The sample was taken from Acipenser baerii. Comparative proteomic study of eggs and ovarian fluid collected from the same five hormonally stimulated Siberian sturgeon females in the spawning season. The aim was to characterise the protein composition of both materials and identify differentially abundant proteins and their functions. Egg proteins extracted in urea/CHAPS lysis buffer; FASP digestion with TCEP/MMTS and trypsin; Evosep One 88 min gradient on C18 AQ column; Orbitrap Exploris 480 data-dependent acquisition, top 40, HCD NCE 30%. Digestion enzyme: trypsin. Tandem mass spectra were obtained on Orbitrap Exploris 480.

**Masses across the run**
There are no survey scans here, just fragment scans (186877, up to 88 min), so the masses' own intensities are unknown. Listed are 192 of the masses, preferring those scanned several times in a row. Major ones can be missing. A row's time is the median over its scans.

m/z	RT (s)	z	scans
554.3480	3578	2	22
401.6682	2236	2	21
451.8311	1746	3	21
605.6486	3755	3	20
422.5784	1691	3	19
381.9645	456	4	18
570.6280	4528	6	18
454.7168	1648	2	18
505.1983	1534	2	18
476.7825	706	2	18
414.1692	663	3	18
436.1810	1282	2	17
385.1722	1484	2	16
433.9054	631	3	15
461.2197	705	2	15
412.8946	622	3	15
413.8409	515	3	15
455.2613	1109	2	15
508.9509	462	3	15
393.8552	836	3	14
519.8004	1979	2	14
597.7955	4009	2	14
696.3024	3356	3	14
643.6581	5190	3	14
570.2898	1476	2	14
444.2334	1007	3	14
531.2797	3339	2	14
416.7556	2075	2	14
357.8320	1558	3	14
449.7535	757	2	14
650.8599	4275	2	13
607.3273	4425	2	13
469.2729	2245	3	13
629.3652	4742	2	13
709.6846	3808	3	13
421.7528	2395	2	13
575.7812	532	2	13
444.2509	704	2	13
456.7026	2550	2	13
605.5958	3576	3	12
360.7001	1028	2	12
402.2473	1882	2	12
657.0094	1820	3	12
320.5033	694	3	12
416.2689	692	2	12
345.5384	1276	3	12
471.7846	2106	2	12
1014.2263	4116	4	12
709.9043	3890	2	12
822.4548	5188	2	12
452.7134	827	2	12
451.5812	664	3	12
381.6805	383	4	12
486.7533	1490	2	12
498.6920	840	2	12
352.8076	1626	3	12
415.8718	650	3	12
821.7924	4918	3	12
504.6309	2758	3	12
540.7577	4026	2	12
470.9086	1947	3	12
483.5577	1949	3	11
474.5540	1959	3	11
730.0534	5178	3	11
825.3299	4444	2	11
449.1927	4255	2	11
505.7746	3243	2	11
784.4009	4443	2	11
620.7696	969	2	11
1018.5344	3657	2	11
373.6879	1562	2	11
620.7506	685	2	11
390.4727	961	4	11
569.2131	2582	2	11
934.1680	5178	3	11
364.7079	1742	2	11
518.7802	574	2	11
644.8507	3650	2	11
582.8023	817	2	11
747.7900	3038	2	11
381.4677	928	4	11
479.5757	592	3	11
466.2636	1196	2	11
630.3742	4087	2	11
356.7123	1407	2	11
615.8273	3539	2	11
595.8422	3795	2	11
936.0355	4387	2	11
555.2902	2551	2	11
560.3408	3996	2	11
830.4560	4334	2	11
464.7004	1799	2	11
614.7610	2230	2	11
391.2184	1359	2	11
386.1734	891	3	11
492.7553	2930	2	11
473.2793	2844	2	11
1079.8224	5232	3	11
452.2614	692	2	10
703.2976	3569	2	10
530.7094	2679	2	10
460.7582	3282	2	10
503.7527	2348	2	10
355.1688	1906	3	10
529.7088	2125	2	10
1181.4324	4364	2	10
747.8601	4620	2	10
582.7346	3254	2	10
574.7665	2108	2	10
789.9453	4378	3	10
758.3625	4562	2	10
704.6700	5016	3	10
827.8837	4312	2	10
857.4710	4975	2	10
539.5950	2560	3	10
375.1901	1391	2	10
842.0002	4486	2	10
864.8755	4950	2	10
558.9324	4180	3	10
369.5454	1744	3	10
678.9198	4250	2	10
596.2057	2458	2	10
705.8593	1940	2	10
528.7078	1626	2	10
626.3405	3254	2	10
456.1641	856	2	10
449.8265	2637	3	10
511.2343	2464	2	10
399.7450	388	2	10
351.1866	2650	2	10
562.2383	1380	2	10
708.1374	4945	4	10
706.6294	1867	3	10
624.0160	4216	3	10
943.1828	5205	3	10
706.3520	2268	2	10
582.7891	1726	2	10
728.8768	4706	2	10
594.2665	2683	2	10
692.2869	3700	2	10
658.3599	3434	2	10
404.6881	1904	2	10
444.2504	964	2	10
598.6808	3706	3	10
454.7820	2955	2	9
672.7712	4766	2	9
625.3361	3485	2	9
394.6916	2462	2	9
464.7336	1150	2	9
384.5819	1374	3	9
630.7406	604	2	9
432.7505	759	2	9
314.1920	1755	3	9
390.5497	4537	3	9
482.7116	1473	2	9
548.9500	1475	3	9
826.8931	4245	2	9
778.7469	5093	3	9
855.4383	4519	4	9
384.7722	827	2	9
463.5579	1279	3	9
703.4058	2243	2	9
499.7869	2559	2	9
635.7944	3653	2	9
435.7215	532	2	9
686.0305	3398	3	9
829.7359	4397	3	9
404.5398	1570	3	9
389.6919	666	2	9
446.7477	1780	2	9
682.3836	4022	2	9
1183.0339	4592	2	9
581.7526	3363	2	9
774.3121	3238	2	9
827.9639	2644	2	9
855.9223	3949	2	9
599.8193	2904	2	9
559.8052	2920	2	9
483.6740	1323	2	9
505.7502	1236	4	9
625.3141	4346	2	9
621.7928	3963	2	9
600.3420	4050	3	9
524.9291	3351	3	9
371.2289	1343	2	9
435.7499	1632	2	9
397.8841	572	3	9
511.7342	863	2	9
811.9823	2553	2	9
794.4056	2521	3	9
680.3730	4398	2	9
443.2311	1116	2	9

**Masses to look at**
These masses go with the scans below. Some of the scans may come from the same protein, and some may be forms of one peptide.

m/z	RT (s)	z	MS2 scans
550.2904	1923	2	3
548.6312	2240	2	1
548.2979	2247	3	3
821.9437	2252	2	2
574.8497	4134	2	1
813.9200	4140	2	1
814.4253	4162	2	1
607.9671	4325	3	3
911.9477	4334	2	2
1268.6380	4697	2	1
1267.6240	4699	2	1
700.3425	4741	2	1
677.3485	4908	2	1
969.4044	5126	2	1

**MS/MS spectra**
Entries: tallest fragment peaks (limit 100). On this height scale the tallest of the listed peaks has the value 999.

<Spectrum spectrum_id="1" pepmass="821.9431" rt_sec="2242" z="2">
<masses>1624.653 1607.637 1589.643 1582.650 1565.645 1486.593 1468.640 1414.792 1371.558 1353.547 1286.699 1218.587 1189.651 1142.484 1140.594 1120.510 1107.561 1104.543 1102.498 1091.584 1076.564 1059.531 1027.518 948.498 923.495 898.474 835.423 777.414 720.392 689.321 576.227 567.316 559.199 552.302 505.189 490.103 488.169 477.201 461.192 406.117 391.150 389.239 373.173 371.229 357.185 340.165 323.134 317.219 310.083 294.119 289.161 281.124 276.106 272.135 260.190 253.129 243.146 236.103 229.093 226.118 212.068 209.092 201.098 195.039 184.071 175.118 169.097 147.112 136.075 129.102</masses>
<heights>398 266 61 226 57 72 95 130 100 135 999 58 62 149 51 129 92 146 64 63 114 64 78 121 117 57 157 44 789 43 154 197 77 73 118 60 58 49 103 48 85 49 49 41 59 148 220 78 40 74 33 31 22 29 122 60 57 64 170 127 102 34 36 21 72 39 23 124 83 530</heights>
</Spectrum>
Explained peaks: [(129.102, "y1-H2O"), (136.075, "Imm-Y"), (147.112, "y1"), (169.097, "int. PA"), (201.098, "a2"), (212.068, "b2-NH3"), (229.093, "b2"), (243.146, "int. NK"), (340.165, "b3-NH3"), (357.185, "b3"), (371.229, "y3-H2O"), (389.239, "y3"), (552.302, "y4"), (567.316, "int. PIQID"), (720.392, "y6"), (835.423, "y7"), (923.495, "b8"), (948.498, "y8"), (1059.531, "y9-NH3"), (1076.564, "y9"), (1091.584, "b10"), (1189.651, "y10"), (1286.699, "y11"), (1414.792, "y12")]
Candidate sequences:
1) NNKPIQIDPAYELK - almost certain

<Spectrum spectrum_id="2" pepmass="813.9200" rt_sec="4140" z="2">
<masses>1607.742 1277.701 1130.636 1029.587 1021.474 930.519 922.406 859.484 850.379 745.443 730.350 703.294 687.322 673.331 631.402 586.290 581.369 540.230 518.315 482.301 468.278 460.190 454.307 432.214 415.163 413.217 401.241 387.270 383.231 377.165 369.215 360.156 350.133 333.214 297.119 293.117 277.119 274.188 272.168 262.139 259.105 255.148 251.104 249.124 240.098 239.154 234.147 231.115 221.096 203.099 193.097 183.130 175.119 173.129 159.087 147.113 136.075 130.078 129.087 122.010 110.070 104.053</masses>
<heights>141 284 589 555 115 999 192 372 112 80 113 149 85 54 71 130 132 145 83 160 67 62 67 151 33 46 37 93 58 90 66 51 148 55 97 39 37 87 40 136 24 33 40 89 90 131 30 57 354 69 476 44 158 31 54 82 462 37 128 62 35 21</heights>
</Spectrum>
Explained peaks: [(104.053, "Imm-M"), (136.075, "Imm-Y"), (175.119, "y1"), (193.097, "a2"), (221.096, "b2"), (249.124, "int. FT"), (259.105, "int. EF-H2O"), (274.188, "y2"), (277.119, "int. EF"), (350.133, "b3"), (387.270, "y3"), (413.217, "int. ANNL"), (518.315, "y4"), (631.402, "y5"), (745.443, "y6"), (859.484, "y7"), (930.519, "y8"), (1029.587, "y9"), (1130.636, "y10"), (1277.701, "y11")]
Candidate sequences:
1) GYEFTVANNLMIVR - almost certain

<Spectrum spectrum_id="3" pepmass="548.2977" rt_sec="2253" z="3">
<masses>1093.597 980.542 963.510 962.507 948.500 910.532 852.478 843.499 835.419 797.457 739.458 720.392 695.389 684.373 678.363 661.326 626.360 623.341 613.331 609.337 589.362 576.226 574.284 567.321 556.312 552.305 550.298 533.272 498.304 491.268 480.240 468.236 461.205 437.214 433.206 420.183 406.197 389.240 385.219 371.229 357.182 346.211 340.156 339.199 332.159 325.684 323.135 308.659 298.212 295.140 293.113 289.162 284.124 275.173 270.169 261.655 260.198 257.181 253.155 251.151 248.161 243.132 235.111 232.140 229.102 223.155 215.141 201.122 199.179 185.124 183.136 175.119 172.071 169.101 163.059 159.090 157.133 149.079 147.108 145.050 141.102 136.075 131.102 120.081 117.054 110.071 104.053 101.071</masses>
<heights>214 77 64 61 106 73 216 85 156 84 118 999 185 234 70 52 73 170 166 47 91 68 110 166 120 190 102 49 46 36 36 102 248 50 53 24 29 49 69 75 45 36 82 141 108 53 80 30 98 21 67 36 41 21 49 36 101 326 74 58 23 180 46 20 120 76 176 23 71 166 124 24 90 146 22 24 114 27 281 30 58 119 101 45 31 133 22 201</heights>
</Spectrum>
The same neutral mass as scan 1, at another charge and at about the same time. Recurring here: that scan's b3, y3, y4, y6, y7 and y8.
Explained peaks: [(101.071, "Imm-Q"), (136.075, "Imm-Y"), (260.198, "y2"), (284.124, "int. DPA"), (332.159, "int. PAY"), (340.156, "b3-NH3"), (357.182, "b3"), (371.229, "y3-H2O"), (389.240, "y3"), (406.197, "int. YEL"), (437.214, "b4-NH3"), (461.205, "int. PAYE"), (550.298, "b5-NH3"), (552.305, "y4"), (567.321, "b5"), (574.284, "int. PAYEL"), (623.341, "y5"), (678.363, "b6-NH3"), (695.389, "b6"), (720.392, "y6"), (835.419, "y7"), (948.500, "y8")]
Candidate sequences:
1) NNKPIQIDPAYELK - almost certain

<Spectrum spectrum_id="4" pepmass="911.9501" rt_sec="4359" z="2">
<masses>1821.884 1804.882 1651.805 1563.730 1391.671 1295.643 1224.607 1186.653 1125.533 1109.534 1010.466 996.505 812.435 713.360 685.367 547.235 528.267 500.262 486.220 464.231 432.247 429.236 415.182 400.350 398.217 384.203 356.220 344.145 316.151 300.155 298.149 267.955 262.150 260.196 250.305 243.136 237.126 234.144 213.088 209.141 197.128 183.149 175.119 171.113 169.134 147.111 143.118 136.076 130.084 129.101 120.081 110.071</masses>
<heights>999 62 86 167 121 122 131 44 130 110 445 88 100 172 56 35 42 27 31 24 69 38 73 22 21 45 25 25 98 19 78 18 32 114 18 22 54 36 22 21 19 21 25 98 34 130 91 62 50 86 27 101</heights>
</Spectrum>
Explained peaks: [(110.071, "Imm-H"), (120.081, "Imm-F"), (129.101, "y1-H2O"), (130.084, "y1-NH3"), (147.111, "y1"), (234.144, "y2"), (316.151, "b3"), (384.203, "int. FHV"), (398.217, "int. LFH"), (429.236, "b4"), (685.367, "a6"), (713.360, "b6"), (812.435, "b7"), (1010.466, "y10"), (1109.534, "y11"), (1821.884, "parent")]
Candidate sequences:
1) DSLLFHVPLASC[+45.9877]GTTSK as its M+1 isotope - highly likely

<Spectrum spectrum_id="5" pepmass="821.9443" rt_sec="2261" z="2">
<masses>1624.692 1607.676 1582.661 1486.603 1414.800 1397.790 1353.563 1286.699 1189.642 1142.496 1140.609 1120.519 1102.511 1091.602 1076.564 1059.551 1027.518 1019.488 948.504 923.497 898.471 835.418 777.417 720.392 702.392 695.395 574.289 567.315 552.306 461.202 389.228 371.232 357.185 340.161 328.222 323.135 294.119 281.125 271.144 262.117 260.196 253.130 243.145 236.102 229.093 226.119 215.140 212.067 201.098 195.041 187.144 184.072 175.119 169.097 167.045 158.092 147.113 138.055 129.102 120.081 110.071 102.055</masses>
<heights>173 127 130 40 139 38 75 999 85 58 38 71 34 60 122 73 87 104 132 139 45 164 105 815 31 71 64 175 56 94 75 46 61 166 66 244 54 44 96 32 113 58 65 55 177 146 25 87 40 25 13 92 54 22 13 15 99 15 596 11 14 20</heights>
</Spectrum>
The same precursor as scan 1 and at about the same time. Recurring here: scan 1's y4, y6, y7, y8, y9, y10, y11 and y12.
Explained peaks: [(102.055, "Imm-E"), (129.102, "y1-H2O"), (147.113, "y1"), (169.097, "int. PA"), (201.098, "a2"), (212.067, "b2-NH3"), (229.093, "b2"), (243.145, "int. NK"), (260.196, "y2"), (340.161, "b3-NH3"), (357.185, "b3"), (371.232, "y3-H2O"), (461.202, "int. PAYE"), (552.306, "y4"), (567.315, "b5"), (574.289, "int. PAYEL"), (695.395, "b6"), (702.392, "y6-H2O"), (720.392, "y6"), (835.418, "y7"), (923.497, "b8"), (948.504, "y8"), (1059.551, "y9-NH3"), (1076.564, "y9"), (1091.602, "b10"), (1189.642, "y10"), (1286.699, "y11"), (1397.790, "y12-NH3"), (1414.800, "y12")]
Candidate sequences:
1) NNKPIQIDPAYELK - almost certain

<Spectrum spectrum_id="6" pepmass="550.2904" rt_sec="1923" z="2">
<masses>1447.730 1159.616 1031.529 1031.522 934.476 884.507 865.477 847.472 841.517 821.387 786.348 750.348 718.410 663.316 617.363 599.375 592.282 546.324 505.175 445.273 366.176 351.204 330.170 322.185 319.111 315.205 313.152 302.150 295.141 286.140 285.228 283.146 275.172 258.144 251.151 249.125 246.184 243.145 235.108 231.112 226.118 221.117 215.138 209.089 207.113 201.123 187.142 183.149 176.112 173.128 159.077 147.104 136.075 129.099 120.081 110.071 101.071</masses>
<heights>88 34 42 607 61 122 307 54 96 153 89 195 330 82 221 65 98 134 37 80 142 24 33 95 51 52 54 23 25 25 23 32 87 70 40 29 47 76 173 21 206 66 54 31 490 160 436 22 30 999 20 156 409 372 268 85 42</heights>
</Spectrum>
Explained peaks: [(101.071, "Imm-Q"), (120.081, "Imm-F"), (136.075, "Imm-Y"), (207.113, "a2"), (235.108, "b2"), (258.144, "y2-NH3"), (275.172, "y2"), (445.273, "y4"), (546.324, "y5"), (617.363, "y6"), (718.410, "y7"), (847.472, "y8-H2O"), (865.477, "y8")]
Candidate sequences:
1) AYFTATGIQK - almost certain

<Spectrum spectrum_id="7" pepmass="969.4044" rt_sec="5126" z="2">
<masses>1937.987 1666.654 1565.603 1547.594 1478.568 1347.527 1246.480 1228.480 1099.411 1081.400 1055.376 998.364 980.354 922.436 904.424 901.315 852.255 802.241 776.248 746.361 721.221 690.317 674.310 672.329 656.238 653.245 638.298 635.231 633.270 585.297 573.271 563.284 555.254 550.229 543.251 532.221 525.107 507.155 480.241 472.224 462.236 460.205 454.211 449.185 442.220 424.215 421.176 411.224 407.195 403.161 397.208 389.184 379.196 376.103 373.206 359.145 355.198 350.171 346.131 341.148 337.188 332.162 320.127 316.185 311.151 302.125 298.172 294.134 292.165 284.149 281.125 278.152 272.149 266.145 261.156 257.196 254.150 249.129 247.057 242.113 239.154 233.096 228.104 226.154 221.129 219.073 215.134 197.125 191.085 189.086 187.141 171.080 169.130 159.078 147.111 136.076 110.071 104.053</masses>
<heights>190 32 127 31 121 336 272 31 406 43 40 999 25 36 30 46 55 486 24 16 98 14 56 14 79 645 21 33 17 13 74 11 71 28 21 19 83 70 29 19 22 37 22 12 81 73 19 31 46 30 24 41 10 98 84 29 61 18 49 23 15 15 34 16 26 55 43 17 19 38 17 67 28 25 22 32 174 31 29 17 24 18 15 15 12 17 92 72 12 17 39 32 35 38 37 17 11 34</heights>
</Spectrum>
Explained peaks: [(104.053, "Imm-M"), (147.111, "y1"), (159.078, "b2"), (189.086, "int. TS"), (233.096, "int. MT"), (247.057, "int. C[+45.9877]P"), (254.150, "b3-H2O"), (278.152, "y2"), (316.185, "int. TLT"), (320.127, "int. TSM"), (332.162, "int. TFT-H2O"), (350.171, "int. TFT"), (355.198, "b4-H2O"), (373.206, "b4"), (376.103, "int. PC[+45.9877]E"), (389.184, "y3-H2O"), (407.195, "y3"), (421.176, "int. TSMT"), (573.271, "b6-H2O"), (635.231, "y5-H2O"), (653.245, "y5"), (674.310, "b7-H2O"), (721.221, "int. PVC[+45.9877]PC[+45.9877]E"), (802.241, "y6"), (901.315, "y7"), (922.436, "b9-H2O"), (980.354, "y8-H2O"), (998.364, "y8"), (1081.400, "y9-H2O"), (1099.411, "y9"), (1228.480, "y10-H2O"), (1246.480, "y10"), (1347.527, "y11"), (1478.568, "y12"), (1547.594, "y13-H2O"), (1565.603, "y13"), (1666.654, "y14")]
Candidate sequences:
1) GTLTSMTFTPVC[+45.9877]PC[+45.9877]EMK - almost certain

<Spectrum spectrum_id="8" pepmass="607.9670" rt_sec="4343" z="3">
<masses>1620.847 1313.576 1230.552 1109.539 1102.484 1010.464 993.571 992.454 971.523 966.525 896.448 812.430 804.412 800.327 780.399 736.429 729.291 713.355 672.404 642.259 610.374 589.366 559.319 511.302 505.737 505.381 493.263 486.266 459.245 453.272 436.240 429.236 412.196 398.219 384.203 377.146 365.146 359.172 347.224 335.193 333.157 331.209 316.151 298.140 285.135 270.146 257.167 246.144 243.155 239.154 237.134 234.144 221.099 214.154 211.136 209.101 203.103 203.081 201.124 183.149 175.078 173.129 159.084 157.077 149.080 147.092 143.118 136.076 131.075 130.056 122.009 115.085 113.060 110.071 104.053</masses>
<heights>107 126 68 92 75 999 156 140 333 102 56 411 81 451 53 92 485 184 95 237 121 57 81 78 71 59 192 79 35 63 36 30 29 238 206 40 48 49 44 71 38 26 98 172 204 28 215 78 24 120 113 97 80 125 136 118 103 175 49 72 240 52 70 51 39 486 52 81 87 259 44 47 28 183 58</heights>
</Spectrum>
Explained peaks: [(110.071, "Imm-H"), (173.129, "int. SL-CO"), (201.124, "int. SL"), (203.103, "int. TT"), (234.144, "y2"), (237.134, "int. HV"), (285.135, "int. FH"), (298.140, "b3-H2O"), (316.151, "b3"), (335.193, "y3"), (365.146, "y7^2"), (384.203, "int. FHV"), (398.219, "int. LFH"), (429.236, "b4"), (436.240, "y4"), (493.263, "y5"), (505.737, "y10^2"), (511.302, "int. LLFH"), (642.259, "y6"), (713.355, "b6"), (729.291, "y7"), (800.327, "y8"), (812.430, "b7"), (992.454, "y10-H2O"), (1010.464, "y10"), (1109.539, "y11")]
Candidate sequences:
1) DSLLFHVPLASC[+45.9877]GTTSK - almost certain

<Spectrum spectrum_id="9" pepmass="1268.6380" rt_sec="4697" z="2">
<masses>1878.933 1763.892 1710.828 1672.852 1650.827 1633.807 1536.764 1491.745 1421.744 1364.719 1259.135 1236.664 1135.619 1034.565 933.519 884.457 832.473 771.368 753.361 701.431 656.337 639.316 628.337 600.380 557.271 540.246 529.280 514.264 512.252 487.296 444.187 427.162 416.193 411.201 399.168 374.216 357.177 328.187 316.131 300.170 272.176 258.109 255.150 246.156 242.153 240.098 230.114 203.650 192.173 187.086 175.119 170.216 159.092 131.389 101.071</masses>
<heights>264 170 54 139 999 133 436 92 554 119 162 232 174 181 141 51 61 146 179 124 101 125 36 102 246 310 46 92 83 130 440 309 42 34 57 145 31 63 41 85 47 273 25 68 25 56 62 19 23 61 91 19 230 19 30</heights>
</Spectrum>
Explained peaks: [(101.071, "a1"), (159.092, "Imm-W"), (175.119, "y1"), (230.114, "a2"), (240.098, "b2-H2O"), (246.156, "y2"), (258.109, "b2"), (272.176, "int. WL-CO"), (300.170, "int. WL"), (316.131, "int. EW"), (328.187, "int. LVD"), (374.216, "y3"), (416.193, "a3"), (427.162, "b3-NH3"), (444.187, "b3"), (487.296, "y4"), (514.264, "int. WLVD"), (529.280, "a4"), (540.246, "b4-NH3"), (557.271, "b4"), (600.380, "y5"), (639.316, "b5-NH3"), (656.337, "b5"), (701.431, "y6"), (753.361, "b6-H2O"), (771.368, "b6"), (832.473, "y7"), (884.457, "b7"), (933.519, "y8"), (1034.565, "y9"), (1135.619, "y10"), (1236.664, "y11"), (1259.135, "parent-NH3^2"), (1364.719, "y12"), (1421.744, "y13"), (1536.764, "y14"), (1633.807, "y15-NH3"), (1650.827, "y15"), (1763.892, "y16"), (1878.933, "y17")]
Candidate sequences:
1) QEWLVDINN[+0.9840]GQTTTTMTLLQAR as its M+2 isotope - highly likely

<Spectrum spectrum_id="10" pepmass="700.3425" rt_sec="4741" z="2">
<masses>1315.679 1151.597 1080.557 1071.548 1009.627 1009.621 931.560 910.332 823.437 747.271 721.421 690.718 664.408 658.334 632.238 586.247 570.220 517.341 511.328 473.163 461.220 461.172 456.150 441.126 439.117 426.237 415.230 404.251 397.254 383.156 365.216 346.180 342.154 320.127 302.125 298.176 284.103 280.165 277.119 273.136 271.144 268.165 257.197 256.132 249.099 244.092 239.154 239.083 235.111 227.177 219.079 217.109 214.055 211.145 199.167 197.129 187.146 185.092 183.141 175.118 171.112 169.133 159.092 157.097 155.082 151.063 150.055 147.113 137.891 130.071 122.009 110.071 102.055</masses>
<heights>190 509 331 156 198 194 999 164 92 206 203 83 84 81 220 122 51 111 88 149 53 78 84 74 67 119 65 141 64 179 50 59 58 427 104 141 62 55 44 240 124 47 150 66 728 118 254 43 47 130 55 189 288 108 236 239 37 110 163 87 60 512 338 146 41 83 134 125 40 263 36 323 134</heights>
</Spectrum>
Explained peaks: [(147.113, "y1"), (185.092, "b2-CH4SO"), (268.165, "int. PLG"), (320.127, "b3"), (404.251, "y4"), (415.230, "int. PLGF"), (517.341, "y5"), (664.408, "y6"), (721.421, "y7"), (931.560, "y9"), (1080.557, "y10"), (1151.597, "y11")]
Candidate sequences:
1) TM[+15.9949]AC[+45.9877]PLGFLTGVK - almost certain

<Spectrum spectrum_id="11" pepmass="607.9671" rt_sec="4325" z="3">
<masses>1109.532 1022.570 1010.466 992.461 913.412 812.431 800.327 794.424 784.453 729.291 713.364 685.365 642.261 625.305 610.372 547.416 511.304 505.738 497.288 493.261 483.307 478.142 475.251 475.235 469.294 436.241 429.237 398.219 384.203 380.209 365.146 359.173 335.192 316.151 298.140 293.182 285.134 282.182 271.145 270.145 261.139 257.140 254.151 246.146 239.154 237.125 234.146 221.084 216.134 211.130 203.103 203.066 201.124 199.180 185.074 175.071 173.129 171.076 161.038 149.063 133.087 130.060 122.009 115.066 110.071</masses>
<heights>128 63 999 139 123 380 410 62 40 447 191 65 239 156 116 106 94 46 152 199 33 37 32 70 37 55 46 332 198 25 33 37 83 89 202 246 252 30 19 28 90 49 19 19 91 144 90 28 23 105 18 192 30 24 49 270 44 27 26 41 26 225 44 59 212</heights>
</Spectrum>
The same precursor as scan 8 and at about the same time. Recurring here: scan 8's y5, y6, y7, y7^2, y8, y10, y10^2 and y11.
Explained peaks: [(110.071, "Imm-H"), (173.129, "int. SL-CO"), (175.071, "a2"), (201.124, "int. SL"), (203.066, "b2"), (203.103, "int. TT"), (216.134, "y2-H2O"), (234.146, "y2"), (257.140, "int. FH-CO"), (282.182, "int. PLA"), (285.134, "int. FH"), (298.140, "b3-H2O"), (316.151, "b3"), (335.192, "y3"), (365.146, "y7^2"), (384.203, "int. FHV"), (398.219, "int. LFH"), (429.237, "b4"), (436.241, "y4"), (475.251, "y5-H2O"), (493.261, "y5"), (497.288, "int. LFHV"), (505.738, "y10^2"), (511.304, "int. LLFH"), (642.261, "y6"), (685.365, "a6"), (713.364, "b6"), (729.291, "y7"), (794.424, "b7-H2O"), (800.327, "y8"), (812.431, "b7"), (913.412, "y9"), (992.461, "y10-H2O"), (1010.466, "y10"), (1022.570, "b9"), (1109.532, "y11")]
Candidate sequences:
1) DSLLFHVPLASC[+45.9877]GTTSK - almost certain

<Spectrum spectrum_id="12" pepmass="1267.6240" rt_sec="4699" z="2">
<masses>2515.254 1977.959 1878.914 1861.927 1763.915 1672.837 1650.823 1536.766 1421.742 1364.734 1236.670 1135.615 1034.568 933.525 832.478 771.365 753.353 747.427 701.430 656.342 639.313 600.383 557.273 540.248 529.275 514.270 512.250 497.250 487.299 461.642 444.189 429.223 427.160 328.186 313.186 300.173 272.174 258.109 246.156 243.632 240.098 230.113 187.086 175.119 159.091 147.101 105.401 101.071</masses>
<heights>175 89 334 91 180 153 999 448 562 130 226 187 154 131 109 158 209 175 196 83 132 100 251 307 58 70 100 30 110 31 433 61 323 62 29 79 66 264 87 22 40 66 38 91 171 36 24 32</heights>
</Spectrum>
Explained peaks: [(101.071, "a1"), (159.091, "Imm-W"), (175.119, "y1"), (230.113, "a2"), (240.098, "b2-H2O"), (246.156, "y2"), (258.109, "b2"), (272.174, "int. WL-CO"), (300.173, "int. WL"), (313.186, "int. LQA"), (328.186, "int. LVD"), (427.160, "b3-NH3"), (444.189, "b3"), (487.299, "y4"), (514.270, "int. WLVD"), (529.275, "a4"), (540.248, "b4-NH3"), (557.273, "b4"), (600.383, "y5"), (639.313, "b5-NH3"), (656.342, "b5"), (701.430, "y6"), (753.353, "b6-H2O"), (771.365, "b6"), (832.478, "y7"), (933.525, "y8"), (1034.568, "y9"), (1135.615, "y10"), (1236.670, "y11"), (1364.734, "y12"), (1421.742, "y13"), (1536.766, "y14"), (1650.823, "y15"), (1763.915, "y16"), (1878.914, "y17")]
Candidate sequences:
1) QEWLVDINN[+0.9840]GQTTTTMTLLQAR - almost certain

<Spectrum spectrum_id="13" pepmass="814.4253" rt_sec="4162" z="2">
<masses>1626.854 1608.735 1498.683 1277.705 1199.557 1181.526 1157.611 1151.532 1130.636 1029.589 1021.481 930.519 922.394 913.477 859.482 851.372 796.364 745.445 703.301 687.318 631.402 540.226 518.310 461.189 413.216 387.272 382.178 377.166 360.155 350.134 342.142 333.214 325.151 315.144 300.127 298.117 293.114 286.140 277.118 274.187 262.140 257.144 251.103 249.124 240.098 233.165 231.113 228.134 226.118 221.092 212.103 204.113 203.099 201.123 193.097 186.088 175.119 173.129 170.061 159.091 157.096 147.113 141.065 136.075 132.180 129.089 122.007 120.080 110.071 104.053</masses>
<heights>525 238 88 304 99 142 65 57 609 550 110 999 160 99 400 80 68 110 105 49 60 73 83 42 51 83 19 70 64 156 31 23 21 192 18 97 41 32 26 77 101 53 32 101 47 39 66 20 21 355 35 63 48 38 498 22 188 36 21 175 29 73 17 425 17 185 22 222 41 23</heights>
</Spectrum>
Explained peaks: [(104.053, "Imm-M"), (120.080, "Imm-F"), (136.075, "Imm-Y"), (173.129, "int. TV-CO"), (175.119, "y1"), (186.088, "int. AN"), (193.097, "a2"), (201.123, "int. TV"), (221.092, "b2"), (228.134, "int. NL"), (231.113, "int. FT-H2O"), (249.124, "int. FT"), (274.187, "y2"), (277.118, "int. EF"), (293.114, "int. YE"), (350.134, "b3"), (387.272, "y3"), (413.216, "int. ANNL"), (518.310, "y4"), (631.402, "y5"), (745.445, "y6"), (859.482, "y7"), (930.519, "y8"), (1029.589, "y9"), (1130.636, "y10"), (1277.705, "y11")]
Candidate sequences:
1) GYEFTVANNLMIVR as its M+1 isotope - almost certain

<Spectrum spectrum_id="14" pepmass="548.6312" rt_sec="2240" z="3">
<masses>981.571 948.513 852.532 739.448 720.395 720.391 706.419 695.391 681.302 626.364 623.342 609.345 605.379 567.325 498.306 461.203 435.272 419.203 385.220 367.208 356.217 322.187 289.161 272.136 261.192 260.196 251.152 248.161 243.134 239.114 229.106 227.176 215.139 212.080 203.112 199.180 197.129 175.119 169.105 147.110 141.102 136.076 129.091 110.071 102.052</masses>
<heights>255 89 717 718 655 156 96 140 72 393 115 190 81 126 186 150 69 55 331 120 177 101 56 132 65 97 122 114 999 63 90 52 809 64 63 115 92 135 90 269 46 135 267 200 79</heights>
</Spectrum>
Explained peaks: [(136.076, "Imm-Y"), (260.196, "y2"), (567.325, "b5"), (623.342, "y5"), (695.391, "b6"), (720.391, "y6"), (948.513, "y8")]
Candidate sequences:
1) NNKPIQIDPAYELK as its M+1 isotope - more likely than not

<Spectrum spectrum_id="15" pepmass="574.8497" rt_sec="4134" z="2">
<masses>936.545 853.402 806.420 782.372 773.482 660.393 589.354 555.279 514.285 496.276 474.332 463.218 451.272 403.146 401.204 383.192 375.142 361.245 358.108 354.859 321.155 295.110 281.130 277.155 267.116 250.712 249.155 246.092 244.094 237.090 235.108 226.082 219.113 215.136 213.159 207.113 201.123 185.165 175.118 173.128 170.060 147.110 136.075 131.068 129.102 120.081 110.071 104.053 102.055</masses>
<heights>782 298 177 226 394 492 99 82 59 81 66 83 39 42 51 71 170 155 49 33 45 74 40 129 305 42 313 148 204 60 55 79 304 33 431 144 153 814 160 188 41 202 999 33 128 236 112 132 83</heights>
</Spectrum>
Explained peaks: [(129.102, "y1-H2O"), (136.075, "Imm-Y"), (147.110, "y1"), (185.165, "a2"), (213.159, "b2"), (277.155, "int. LY"), (361.245, "y3"), (401.204, "int. ADLT"), (463.218, "int. YLAD"), (474.332, "y4"), (589.354, "y5"), (660.393, "y6"), (773.482, "y7"), (936.545, "y8")]
Candidate sequences:
1) VLYLADLTLK - almost certain

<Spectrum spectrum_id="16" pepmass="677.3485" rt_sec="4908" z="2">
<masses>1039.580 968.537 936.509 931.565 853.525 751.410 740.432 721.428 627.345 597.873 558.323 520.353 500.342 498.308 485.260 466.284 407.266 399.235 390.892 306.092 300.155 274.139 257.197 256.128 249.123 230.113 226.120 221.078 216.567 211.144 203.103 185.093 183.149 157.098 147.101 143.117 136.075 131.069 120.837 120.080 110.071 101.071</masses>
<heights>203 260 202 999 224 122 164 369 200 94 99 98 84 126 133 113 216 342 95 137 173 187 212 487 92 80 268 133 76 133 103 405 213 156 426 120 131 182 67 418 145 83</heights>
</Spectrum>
Explained peaks: [(120.080, "Imm-F"), (185.093, "b2-H2O"), (203.103, "b2"), (256.128, "b3-H2O"), (274.139, "b3"), (466.284, "y9^2"), (721.428, "y7"), (931.565, "y9")]
Candidate sequences:
1) TTAC[+45.9877]PLGFLTGVK - more likely than not

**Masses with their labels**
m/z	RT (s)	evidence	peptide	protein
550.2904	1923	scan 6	AYFTATGIQK	Zona pellucida sperm-binding protein 2 (A0A662YVN6)
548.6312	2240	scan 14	NNKPIQIDPAYELK as its M+1 isotope (uncertain)	Zona pellucida sperm-binding protein 2 (A0A662YVN6), if the peptide is right
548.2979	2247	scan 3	NNKPIQIDPAYELK	Zona pellucida sperm-binding protein 2 (A0A662YVN6)
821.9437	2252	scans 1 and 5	NNKPIQIDPAYELK	Zona pellucida sperm-binding protein 2 (A0A662YVN6)
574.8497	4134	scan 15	VLYLADLTLK	Zona pellucida sperm-binding protein 2 (A0A662YVN6)
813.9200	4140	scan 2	GYEFTVANNLMIVR	Zona pellucida sperm-binding protein 2 (A0A662YVN6)
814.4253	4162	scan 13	GYEFTVANNLMIVR as its M+1 isotope	Zona pellucida sperm-binding protein 2 (A0A662YVN6)
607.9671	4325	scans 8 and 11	DSLLFHVPLASC[+45.9877]GTTSK	a variant or close relative of Zona pellucida sperm-binding protein 2 (A0A662YVN6)
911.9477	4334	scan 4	DSLLFHVPLASC[+45.9877]GTTSK as its M+1 isotope	a variant or close relative of Zona pellucida sperm-binding protein 2 (A0A662YVN6)
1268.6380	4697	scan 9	QEWLVDINN[+0.9840]GQTTTTMTLLQAR as its M+2 isotope	Zona pellucida sperm-binding protein 2 (A0A662YVN6)
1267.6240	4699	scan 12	QEWLVDINN[+0.9840]GQTTTTMTLLQAR	Zona pellucida sperm-binding protein 2 (A0A662YVN6)
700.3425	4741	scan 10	TM[+15.9949]AC[+45.9877]PLGFLTGVK	a variant or close relative of Zona pellucida sperm-binding protein 2 (A0A662YVN6)
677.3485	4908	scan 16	TTAC[+45.9877]PLGFLTGVK (uncertain)	Zona pellucida sperm-binding protein 2 (A0A662YVN6), if the peptide is right
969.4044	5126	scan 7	GTLTSMTFTPVC[+45.9877]PC[+45.9877]EMK	Zona pellucida sperm-binding protein 2 (A0A662YVN6)

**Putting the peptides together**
- Scans 1, 2, 3, 4, 5, 6, 7, 8, 9, 10, 11, 12, 13 and 15: 8 peptides of Zona pellucida sperm-binding protein 2 (EOD39_10528, A0A662YVN6, Acipenser ruthenus) or of its close relatives. Scans 14 and 16 may belong here too.